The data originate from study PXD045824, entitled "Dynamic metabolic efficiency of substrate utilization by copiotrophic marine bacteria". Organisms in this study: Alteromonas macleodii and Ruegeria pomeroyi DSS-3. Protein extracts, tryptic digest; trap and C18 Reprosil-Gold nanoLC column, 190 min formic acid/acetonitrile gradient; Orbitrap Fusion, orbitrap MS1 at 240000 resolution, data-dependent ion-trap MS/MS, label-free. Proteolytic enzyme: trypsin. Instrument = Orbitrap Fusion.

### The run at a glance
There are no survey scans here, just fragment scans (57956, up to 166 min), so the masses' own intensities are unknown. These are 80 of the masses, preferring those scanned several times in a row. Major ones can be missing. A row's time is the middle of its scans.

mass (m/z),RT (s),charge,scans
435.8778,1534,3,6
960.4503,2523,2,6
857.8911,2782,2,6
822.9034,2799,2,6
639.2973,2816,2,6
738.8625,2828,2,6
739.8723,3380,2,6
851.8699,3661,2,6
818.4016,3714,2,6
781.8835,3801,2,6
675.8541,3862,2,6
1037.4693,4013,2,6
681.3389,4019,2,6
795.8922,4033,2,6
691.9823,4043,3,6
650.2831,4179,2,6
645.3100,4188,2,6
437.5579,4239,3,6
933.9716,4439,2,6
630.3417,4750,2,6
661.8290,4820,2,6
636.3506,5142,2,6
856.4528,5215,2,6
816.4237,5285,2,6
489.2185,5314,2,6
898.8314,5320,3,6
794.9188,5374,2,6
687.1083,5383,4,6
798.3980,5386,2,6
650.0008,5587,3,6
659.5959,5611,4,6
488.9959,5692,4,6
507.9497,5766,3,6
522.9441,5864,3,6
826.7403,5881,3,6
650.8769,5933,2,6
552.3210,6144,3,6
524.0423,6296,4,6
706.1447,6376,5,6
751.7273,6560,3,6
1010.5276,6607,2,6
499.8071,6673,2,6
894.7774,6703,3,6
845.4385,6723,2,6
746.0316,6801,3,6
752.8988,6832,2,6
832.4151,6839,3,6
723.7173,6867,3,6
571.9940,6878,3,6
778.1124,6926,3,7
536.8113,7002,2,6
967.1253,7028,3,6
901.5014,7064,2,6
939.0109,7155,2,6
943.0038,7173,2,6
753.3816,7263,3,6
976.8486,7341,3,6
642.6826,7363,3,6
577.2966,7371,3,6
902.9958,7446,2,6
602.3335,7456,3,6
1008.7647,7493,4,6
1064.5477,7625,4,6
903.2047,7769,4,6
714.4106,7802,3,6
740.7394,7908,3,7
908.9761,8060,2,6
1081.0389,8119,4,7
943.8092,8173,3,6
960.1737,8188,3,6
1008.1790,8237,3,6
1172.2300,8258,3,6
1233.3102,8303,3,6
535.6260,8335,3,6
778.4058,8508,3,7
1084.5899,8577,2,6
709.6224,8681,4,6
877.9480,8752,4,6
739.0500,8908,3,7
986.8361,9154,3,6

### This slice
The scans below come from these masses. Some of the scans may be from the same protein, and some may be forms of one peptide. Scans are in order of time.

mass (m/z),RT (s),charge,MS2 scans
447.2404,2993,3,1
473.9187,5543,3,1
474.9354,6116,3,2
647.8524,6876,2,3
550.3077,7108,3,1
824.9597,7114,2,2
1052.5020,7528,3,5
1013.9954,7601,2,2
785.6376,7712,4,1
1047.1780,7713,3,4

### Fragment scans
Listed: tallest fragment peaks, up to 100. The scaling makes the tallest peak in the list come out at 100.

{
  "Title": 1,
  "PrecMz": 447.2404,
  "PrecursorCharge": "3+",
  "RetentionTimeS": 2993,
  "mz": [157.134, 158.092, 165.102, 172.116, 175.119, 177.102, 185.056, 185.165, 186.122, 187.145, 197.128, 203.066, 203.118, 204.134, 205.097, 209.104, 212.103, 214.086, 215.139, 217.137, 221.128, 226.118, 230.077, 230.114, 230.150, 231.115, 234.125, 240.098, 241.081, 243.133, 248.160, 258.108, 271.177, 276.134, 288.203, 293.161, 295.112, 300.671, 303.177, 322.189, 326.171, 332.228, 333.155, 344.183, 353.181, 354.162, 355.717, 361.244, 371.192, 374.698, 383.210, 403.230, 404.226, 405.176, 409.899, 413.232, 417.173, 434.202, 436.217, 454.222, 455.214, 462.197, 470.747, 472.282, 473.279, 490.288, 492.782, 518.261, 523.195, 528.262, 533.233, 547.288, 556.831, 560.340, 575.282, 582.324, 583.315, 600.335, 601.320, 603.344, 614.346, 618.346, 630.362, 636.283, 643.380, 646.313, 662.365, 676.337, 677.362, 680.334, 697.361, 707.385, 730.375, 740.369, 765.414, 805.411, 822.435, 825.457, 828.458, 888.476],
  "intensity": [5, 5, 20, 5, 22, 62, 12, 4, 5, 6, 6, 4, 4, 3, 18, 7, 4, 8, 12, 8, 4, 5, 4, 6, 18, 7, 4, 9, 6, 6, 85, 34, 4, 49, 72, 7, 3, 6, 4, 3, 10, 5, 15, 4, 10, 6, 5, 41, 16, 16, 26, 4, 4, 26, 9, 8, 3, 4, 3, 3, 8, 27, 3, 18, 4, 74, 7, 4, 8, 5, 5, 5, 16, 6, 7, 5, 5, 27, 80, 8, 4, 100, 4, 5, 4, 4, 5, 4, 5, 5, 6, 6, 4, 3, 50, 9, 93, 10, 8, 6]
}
Best match: unidentified
Part of the spectrum fits: AGFQEITK, 2+, precursor 447.24. Ions: y2+ 248.160, b3+ 276.134, y3+ 361.244, y4+ 490.288, b5+ 533.233, y5+ 618.346, y6+ 765.414, y7+ 822.435

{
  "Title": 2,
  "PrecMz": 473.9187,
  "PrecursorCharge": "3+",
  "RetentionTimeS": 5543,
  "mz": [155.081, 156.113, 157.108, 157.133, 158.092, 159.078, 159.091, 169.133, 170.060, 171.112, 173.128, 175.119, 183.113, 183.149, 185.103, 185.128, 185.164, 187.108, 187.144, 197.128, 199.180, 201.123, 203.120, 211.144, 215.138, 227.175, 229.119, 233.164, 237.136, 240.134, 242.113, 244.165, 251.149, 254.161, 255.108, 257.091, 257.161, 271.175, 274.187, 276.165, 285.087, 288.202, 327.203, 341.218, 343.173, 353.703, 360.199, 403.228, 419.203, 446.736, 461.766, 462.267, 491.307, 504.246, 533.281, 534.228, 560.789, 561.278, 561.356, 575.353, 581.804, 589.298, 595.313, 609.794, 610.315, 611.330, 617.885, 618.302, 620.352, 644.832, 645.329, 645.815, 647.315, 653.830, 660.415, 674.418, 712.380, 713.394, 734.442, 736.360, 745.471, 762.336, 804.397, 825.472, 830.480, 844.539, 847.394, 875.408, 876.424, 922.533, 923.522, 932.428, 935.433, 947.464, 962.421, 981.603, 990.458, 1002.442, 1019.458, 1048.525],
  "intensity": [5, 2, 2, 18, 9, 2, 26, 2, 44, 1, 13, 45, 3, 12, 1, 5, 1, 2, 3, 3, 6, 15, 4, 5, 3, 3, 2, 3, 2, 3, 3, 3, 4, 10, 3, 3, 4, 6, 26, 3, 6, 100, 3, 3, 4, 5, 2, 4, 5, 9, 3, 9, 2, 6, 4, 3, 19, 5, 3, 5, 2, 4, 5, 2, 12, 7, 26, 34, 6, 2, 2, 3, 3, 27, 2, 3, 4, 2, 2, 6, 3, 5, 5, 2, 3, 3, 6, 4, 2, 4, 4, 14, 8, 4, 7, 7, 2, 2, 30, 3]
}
Best match: ISGPLMDRFDLR (0.99)
Protein: Uncharacterized protein YifB (comM, Q5LWE0)
Peak assignments:
175.119 y1+
288.202 y2+
403.228 y3+
353.703 y5++
533.281 y8++
581.804 y9++
610.315 y10++
653.830 y11++
201.123 b2+
157.108 y1-H2O+
158.092 y1-NH3+
271.175 y2-NH3+
804.397 y6-NH3+
935.433 y7-NH3+
1048.525 y8-NH3+
644.832 y11-H2O++
183.113 b2-H2O+
240.134 b3-H2O+
173.128 a2+
242.113 int(SGP)
419.203 int(DRF)
534.228 int(DRFD)
645.329 y11-H2O++ 13C

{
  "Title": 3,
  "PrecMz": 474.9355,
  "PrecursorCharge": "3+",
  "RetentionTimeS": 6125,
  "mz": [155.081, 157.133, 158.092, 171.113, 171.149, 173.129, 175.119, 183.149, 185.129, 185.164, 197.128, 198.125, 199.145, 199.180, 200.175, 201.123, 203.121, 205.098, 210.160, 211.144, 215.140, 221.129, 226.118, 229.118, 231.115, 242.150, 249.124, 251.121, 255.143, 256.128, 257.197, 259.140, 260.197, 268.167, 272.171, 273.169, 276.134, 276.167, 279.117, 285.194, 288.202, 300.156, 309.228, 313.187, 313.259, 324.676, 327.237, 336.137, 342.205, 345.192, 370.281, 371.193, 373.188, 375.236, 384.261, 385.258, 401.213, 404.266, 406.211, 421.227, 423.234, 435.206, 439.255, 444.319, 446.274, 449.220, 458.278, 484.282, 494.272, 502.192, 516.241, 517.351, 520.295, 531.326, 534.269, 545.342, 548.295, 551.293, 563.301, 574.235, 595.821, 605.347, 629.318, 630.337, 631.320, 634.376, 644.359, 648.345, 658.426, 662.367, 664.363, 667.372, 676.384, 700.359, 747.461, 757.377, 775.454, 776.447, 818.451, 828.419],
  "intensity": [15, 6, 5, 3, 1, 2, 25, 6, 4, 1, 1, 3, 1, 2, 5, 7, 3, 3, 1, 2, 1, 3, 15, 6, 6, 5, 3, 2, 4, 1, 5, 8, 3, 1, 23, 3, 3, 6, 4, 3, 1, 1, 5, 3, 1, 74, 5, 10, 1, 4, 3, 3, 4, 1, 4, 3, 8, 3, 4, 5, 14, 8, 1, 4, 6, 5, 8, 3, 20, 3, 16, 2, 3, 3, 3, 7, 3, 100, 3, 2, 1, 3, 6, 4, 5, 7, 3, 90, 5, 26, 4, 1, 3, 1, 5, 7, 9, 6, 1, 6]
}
Best match: KVVMFGLPGAFTR (0.99)
Protein: Glutathione-dependent peroxiredoxin (SPO3736, Q5LM28)
Peak assignments:
175.119 y1+
276.167 y2+
423.234 y3+
494.272 y4+
551.293 y5+
648.345 y6+
324.676 y6++
818.451 y8+
327.237 b3+
458.278 b4+
605.347 b5+
662.367 b6+
775.454 b7+
158.092 y1-NH3+
259.140 y2-NH3+
406.211 y3-NH3+
534.269 y5-NH3+
630.337 y6-H2O+
631.320 y6-NH3+
401.213 y8-NH3++
210.160 b2-H2O+
211.144 b2-NH3+
309.228 b3-H2O+
221.129 b4-NH3++
644.359 b6-H2O+
200.175 a2+
634.376 a6+
747.461 a7+
155.081 int(PG)
171.113 int(GL)
171.149 int(VV-CO)
199.145 int(VV)
203.121 int(VM-CO)
205.098 int(FG)
226.118 int(PGA)
231.115 int(VM)
249.124 int(FT)
251.121 int(MF-CO)
268.167 int(GLP)
276.134 int(GAF)
279.117 int(MF)
336.137 int(MFG)
373.188 int(PGAF)
435.206 int(VMFG)
449.220 int(MFGL)

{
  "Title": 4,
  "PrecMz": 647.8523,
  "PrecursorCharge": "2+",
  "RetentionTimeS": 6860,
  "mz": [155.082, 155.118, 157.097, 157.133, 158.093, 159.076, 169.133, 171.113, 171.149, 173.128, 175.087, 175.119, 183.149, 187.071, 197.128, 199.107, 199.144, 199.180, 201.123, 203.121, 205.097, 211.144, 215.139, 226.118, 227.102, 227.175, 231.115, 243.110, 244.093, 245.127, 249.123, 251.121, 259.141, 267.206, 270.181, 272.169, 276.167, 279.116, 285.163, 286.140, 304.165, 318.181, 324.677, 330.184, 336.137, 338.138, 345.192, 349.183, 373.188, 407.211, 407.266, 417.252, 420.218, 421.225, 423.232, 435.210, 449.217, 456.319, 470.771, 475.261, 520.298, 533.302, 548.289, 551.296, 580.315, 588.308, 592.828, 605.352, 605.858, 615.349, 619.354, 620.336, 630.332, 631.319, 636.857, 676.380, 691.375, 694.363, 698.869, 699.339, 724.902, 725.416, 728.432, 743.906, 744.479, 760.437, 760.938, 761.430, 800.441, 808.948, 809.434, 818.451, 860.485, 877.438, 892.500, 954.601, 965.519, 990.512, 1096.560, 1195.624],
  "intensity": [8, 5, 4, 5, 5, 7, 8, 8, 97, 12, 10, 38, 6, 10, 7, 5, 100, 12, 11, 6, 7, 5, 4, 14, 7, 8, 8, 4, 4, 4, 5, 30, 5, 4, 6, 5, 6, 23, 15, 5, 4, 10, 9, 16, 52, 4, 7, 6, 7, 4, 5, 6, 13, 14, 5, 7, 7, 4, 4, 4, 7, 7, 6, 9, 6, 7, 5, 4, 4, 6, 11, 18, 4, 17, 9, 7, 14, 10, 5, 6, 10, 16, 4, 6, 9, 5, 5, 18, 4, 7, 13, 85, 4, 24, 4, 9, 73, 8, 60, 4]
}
Against scan 3, this peptide measures about 128.09 Da lighter. Recurring here: that scan's y1+, y2+, y3+, y5+, y6++ and y8+. Shifted by that mass: scan 3's b3+ to 199.144 (b2+ here), b4+ to 330.184 (b3+ here).
Best match: VVMFGLPGAFTR (0.99)
Protein: Glutathione-dependent peroxiredoxin (SPO3736, Q5LM28)
Peak assignments:
175.119 y1+
276.167 y2+
423.232 y3+
551.296 y5+
324.677 y6++
761.430 y7+
818.451 y8+
965.519 y9+
1096.560 y10+
1195.624 y11+
199.144 b2+
330.184 b3+
158.093 y1-NH3+
259.141 y2-NH3+
630.332 y6-H2O+
631.319 y6-NH3+
800.441 y8-H2O+
171.149 a2+
155.082 int(PG)
171.113 int(GL)
183.149 int(LP-CO)
203.121 int(VM-CO)
205.097 int(FG)
211.144 int(LP)
226.118 int(PGA)
231.115 int(VM)
249.123 int(FT)
251.121 int(MF-CO)
279.116 int(MF)
318.181 int(FGL)
336.137 int(MFG)
373.188 int(PGAF)
Likely co-fragmented peptide: LIIKEFPILGEASLASSR, 3+, precursor 648.71. Ions: b2+ 227.175, y3+ 349.183, y4+ 420.218, y5+ 533.302, y6+ 620.336, y7+ 691.375, y9+ 877.438, b8+ 954.601

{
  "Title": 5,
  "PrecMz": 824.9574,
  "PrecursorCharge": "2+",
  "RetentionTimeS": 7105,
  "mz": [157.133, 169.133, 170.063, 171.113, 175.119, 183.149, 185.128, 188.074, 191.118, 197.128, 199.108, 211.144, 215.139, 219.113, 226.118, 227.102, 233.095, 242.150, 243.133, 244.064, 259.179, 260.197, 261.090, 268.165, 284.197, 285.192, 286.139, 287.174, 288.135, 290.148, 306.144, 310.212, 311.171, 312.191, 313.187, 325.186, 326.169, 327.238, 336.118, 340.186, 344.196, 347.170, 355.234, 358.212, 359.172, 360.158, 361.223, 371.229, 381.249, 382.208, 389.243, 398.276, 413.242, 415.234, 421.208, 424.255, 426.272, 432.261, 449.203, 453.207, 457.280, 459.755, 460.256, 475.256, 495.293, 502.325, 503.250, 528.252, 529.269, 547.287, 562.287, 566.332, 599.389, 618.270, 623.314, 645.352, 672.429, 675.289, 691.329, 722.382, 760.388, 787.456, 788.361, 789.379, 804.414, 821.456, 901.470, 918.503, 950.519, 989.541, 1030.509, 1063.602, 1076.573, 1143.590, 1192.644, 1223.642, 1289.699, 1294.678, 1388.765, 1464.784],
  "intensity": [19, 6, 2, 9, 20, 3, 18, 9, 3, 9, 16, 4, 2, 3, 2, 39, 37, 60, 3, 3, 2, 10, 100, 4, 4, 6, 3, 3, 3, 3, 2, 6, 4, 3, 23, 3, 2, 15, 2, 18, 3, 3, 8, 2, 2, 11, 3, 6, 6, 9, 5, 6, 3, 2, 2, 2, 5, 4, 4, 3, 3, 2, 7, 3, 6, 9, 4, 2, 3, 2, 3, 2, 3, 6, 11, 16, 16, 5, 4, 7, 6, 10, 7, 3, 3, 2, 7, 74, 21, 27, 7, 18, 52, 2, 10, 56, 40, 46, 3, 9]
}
Best match: AIGLAFSAPVVGLYDR (0.99)
Protein: Glutathione-dependent peroxiredoxin (SPO3736, Q5LM28)
Peak assignments:
175.119 y1+
290.148 y2+
453.207 y3+
623.314 y5+
722.382 y6+
821.456 y7+
918.503 y8+
459.755 y8++
989.541 y9+
1076.573 y10+
1223.642 y11+
1294.678 y12+
1464.784 y14+
185.128 b2+
242.150 b3+
355.234 b4+
426.272 b5+
901.470 y8-NH3+
157.133 a2+
327.238 a4+
398.276 a5+
268.165 int(APV)
284.197 int(IGL)
288.135 int(AFS-H2O)
306.144 int(AFS)
449.203 int(GLYD)
Likely co-fragmented peptide: MEVPEIYDGIIEIK, 2+, precursor 824.93. Ions: y2+ 260.197, b2+ 261.090, b3+ 360.158, y4+ 502.325, y6+ 672.429, y7+ 787.456, y8+ 950.519, y9+ 1063.602, y10+ 1192.644, y11+ 1289.699, y12+ 1388.765

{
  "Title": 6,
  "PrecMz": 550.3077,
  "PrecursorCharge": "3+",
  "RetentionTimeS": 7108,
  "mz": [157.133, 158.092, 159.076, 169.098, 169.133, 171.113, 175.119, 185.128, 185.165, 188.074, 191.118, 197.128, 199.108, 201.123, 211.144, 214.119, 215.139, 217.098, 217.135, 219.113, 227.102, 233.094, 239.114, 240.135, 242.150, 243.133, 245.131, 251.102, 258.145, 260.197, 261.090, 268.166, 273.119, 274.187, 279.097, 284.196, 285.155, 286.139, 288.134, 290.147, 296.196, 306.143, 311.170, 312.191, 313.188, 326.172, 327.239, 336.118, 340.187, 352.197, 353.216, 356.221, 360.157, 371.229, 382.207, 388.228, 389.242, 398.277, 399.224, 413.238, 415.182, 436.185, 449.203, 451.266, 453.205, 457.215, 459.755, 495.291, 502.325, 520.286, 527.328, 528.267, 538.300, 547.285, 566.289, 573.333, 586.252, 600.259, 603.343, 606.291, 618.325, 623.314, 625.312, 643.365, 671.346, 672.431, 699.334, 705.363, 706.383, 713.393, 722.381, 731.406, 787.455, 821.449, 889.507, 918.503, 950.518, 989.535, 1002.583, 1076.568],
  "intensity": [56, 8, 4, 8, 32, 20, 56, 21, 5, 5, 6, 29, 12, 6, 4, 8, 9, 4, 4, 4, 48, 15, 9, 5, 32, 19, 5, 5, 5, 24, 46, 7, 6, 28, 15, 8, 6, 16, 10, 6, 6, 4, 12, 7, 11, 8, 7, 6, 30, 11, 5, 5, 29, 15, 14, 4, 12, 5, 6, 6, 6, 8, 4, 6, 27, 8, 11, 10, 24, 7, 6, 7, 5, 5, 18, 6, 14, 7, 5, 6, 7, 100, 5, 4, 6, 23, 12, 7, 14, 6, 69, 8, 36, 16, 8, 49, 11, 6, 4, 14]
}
The same neutral mass as scan 5, at another charge and at about the same time. Shared peaks include scan 5's y3+, y5+, y6+, y7+, y8+, y8++, y9+ and y10+.
Best match: AIGLAFSAPVVGLYDR (0.99)
Protein: Glutathione-dependent peroxiredoxin (SPO3736, Q5LM28)
Peak assignments:
175.119 y1+
290.147 y2+
453.205 y3+
566.289 y4+
623.314 y5+
722.381 y6+
821.449 y7+
918.503 y8+
459.755 y8++
989.535 y9+
1076.568 y10+
185.128 b2+
242.150 b3+
573.333 b6+
731.406 b8+
158.092 y1-NH3+
273.119 y2-NH3+
436.185 y3-NH3+
606.291 y5-NH3+
713.393 b8-H2O+
157.133 a2+
268.166 int(APV)
284.196 int(IGL)
288.134 int(AFS-H2O)
296.196 int(PVV)
306.143 int(AFS)
353.216 int(PVVG)
449.203 int(GLYD)
Likely co-fragmented peptide: MEVPEIYDGIIEIK, 3+, precursor 550.29. Ions: y2+ 260.197, b2+ 261.090, b3+ 360.157, y3+ 389.242, y4+ 502.325, b5+ 586.252, y6+ 672.431, b6+ 699.334, y7+ 787.455, y8+ 950.518

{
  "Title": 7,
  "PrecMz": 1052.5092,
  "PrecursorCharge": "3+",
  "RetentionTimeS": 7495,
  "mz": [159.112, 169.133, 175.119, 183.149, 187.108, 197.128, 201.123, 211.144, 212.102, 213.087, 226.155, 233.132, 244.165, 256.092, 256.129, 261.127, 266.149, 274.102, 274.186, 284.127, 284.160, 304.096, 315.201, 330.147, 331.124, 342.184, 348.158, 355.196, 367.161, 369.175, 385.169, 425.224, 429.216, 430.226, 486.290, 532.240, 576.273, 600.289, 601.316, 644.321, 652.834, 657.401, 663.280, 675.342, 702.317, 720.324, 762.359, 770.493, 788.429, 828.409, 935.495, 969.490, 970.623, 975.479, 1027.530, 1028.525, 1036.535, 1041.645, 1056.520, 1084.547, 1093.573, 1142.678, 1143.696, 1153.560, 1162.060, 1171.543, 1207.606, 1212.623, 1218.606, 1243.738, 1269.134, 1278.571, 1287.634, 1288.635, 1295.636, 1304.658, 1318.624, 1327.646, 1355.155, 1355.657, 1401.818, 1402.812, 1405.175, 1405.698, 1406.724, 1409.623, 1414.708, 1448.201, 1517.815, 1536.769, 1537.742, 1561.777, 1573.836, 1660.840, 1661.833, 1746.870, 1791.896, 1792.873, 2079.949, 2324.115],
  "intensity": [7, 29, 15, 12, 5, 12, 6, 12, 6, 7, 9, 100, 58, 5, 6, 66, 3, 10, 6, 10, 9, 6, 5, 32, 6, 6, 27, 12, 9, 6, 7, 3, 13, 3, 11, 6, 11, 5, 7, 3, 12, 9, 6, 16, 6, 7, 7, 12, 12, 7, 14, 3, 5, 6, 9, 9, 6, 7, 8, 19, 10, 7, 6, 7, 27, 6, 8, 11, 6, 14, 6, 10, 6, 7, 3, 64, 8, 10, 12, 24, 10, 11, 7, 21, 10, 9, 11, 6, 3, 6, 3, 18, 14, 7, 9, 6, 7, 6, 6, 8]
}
Best match: M[Oxidation]ISVGDTLPDATFMVFSDKGPETVDLEPK (0.99)
Protein: Glutathione-dependent peroxiredoxin (SPO3736, Q5LM28)
Peak assignments:
244.165 y2+
187.108 y3++
486.290 y4+
601.316 y5+
1027.530 y9+
1084.547 y10+
1414.708 y13+
1561.777 y14+
1660.840 y15+
1791.896 y16+
1162.060 y21++
1218.606 y22++
1269.134 y23++
1355.155 y25++
1448.201 y27++
261.127 b2+
348.158 b3+
720.324 b7+
226.155 y2-H2O+
355.196 y3-H2O+
342.184 y6-NH3++
1153.560 y21-NH3++
197.128 b2-CH4SO+
284.160 b3-CH4SO+
330.147 b3-H2O+
429.216 b4-H2O+
702.317 b7-H2O+
233.132 a2+
183.149 int(LP-CO)
201.123 int(IS)
211.144 int(LP)
213.087 int(PD)
256.092 int(GDT-H2O)
274.102 int(GDT)
385.169 int(PDAT)
532.240 int(PDATF)
663.280 int(PDATFM)
1028.525 y9+ 13C
1355.657 y25++ 13C
1661.833 y15+ 13C
Likely co-fragmented peptide: DIKEQDVFMGDMPLMTPNGTFIVNGTER, 3+, precursor 1052.50. Ions: y1+ 175.119, y5+ 576.273, y6+ 675.342, y7+ 788.429, b7+ 828.409, y8+ 935.495, b8+ 975.479, y9+ 1036.535, y11+ 1207.606, b11+ 1278.571, y12+ 1304.658, y13+ 1405.698

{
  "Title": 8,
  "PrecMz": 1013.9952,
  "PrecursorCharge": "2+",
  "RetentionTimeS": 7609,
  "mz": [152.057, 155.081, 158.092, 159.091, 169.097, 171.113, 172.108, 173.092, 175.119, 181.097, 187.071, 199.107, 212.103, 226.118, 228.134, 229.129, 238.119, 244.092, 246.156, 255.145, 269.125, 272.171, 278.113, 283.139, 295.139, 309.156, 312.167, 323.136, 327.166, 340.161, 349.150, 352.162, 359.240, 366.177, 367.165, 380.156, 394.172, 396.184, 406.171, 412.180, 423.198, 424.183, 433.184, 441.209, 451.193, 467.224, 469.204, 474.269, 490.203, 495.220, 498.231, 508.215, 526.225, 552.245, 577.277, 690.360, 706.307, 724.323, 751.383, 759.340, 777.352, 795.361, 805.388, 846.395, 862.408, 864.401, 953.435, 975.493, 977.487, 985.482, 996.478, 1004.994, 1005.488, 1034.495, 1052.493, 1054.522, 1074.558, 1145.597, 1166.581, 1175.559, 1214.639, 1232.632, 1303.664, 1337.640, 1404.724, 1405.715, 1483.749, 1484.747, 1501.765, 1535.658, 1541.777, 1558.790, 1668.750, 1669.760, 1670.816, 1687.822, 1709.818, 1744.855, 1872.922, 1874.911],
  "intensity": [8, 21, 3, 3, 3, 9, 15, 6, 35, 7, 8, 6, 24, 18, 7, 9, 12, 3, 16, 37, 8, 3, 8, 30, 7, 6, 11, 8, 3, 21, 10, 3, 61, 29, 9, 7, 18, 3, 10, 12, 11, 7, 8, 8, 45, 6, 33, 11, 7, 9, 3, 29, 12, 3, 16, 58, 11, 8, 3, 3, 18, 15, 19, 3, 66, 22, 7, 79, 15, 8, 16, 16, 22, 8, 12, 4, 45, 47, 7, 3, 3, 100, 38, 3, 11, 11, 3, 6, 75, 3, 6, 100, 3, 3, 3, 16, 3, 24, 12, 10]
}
Best match: unknown

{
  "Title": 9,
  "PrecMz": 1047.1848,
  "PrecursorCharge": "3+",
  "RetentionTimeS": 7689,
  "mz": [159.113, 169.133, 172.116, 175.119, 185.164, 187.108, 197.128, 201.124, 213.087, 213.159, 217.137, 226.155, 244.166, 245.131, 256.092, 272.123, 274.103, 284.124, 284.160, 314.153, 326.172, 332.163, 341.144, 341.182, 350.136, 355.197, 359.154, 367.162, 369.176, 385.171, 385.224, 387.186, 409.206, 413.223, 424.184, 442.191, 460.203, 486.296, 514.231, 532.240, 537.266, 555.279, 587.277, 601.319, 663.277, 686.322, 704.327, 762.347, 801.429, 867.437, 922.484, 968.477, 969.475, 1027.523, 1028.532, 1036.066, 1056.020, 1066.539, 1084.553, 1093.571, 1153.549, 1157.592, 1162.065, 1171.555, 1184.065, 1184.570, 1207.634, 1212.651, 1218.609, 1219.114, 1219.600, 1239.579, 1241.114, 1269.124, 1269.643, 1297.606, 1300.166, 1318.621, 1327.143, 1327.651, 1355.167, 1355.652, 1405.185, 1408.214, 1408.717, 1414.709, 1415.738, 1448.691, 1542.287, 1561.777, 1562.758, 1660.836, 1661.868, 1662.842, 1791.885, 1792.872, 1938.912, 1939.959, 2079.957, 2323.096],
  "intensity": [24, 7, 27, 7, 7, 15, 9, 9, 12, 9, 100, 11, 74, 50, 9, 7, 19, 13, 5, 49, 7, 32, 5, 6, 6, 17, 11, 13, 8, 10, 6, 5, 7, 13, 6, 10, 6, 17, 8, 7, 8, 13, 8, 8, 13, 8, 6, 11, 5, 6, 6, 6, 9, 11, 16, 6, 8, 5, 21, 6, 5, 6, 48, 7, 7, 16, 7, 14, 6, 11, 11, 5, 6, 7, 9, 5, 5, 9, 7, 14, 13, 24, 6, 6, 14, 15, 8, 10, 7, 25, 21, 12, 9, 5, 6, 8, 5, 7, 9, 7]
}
Compared with scan 7, this peptide measures about 15.97 Da lighter. Recurring here: that scan's y13+, y14+, y15+, y16+, y21++, y22++, y23++ and y25++.
Best match: MISVGDTLPDATFMVFSDKGPETVDLEPK (0.90)
Protein: Glutathione-dependent peroxiredoxin (SPO3736, Q5LM28)
Peak assignments:
244.166 y2+
187.108 y3++
486.296 y4+
601.319 y5+
801.429 y7+
1027.523 y9+
1084.553 y10+
1212.651 y11+
1414.709 y13+
1561.777 y14+
1660.836 y15+
1791.885 y16+
1056.020 y19++
2323.096 y21+
1162.065 y21++
1218.609 y22++
1269.124 y23++
1355.167 y25++
245.131 b2+
332.163 b3+
704.327 b7+
1448.691 b27++
226.155 y2-H2O+
355.197 y3-H2O+
1066.539 y10-H2O+
1153.549 y21-NH3++
314.153 b3-H2O+
413.223 b4-H2O+
686.322 b7-H2O+
1318.621 b25-H2O++
217.137 a2+
201.124 int(IS)
213.087 int(PD)
256.092 int(GDT-H2O)
272.123 int(VGD)
274.103 int(GDT)
284.124 int(PDA)
326.172 int(LPD)
350.136 int(FSD)
359.154 int(SVGD)
385.171 int(PDAT)
387.186 int(GDTL)
532.240 int(PDATF)
663.277 int(PDATFM)
1219.114 y22++ 13C

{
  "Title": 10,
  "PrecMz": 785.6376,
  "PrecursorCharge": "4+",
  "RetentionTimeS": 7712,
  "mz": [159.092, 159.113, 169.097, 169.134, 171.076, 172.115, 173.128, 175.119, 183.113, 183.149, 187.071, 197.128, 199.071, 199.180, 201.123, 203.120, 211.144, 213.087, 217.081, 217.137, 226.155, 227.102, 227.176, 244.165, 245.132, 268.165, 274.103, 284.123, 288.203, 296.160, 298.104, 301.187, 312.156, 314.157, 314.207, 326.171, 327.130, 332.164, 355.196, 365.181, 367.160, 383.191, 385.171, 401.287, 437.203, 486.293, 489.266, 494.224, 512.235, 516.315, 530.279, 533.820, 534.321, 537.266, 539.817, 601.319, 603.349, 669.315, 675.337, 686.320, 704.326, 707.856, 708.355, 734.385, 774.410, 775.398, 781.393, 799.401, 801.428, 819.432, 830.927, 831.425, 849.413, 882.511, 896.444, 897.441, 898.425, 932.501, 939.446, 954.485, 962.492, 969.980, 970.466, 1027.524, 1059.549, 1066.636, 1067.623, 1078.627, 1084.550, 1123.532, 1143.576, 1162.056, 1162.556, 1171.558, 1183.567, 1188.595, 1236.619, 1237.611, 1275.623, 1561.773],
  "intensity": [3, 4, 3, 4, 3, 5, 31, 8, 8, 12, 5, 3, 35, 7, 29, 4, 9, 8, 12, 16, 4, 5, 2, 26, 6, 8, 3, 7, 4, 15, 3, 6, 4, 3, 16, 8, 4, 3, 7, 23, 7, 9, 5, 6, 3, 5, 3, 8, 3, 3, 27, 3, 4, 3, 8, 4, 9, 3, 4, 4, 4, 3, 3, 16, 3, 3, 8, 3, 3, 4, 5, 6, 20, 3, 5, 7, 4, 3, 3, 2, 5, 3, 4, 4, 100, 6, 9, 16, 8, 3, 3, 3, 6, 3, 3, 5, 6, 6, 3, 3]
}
Same neutral mass as scan 9, in a different charge state and at about the same time. Shared peaks include scan 9's y2+, y4+, y5+, y7+, y9+, y10+, y14+ and y21++.
Best match: MISVGDTLPDATFMVFSDKGPETVDLEPK (0.99)
Protein: Glutathione-dependent peroxiredoxin (SPO3736, Q5LM28)
Peak assignments:
244.165 y2+
486.293 y4+
601.319 y5+
801.428 y7+
1027.524 y9+
1084.550 y10+
707.856 y13++
1561.773 y14+
781.393 y14++
830.927 y15++
896.444 y16++
969.980 y17++
1162.056 y21++
245.132 b2+
332.164 b3+
704.326 b7+
226.155 y2-H2O+
355.196 y3-H2O+
314.157 b3-H2O+
686.320 b7-H2O+
799.401 b8-H2O+
1183.567 b12-H2O+
217.137 a2+
708.355 y13++ 13C
831.425 y15++ 13C
1162.556 y21++ 13C

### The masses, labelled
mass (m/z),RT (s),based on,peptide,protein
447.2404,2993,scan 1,unknown,-
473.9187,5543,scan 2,ISGPLMDRFDLR,comM
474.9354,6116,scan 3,KVVMFGLPGAFTR,Glutathione-dependent peroxiredoxin (Q5LM28)
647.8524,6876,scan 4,VVMFGLPGAFTR,Glutathione-dependent peroxiredoxin (Q5LM28)
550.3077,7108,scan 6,AIGLAFSAPVVGLYDR,Glutathione-dependent peroxiredoxin (Q5LM28)
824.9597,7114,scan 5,AIGLAFSAPVVGLYDR,Glutathione-dependent peroxiredoxin (Q5LM28)
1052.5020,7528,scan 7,M[Oxidation]ISVGDTLPDATFMVFSDKGPETVDLEPK,Glutathione-dependent peroxiredoxin (Q5LM28)
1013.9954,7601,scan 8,unknown,-
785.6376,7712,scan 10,MISVGDTLPDATFMVFSDKGPETVDLEPK,Glutathione-dependent peroxiredoxin (Q5LM28)
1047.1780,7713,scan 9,MISVGDTLPDATFMVFSDKGPETVDLEPK,Glutathione-dependent peroxiredoxin (Q5LM28)

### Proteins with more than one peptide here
- Scans 3, 4, 5, 6, 7, 9 and 10: 4 peptides of Glutathione-dependent peroxiredoxin (SPO3736, Q5LM28). These scans cover residues 1-29, 34-46 and 109-124 of its 161 residues.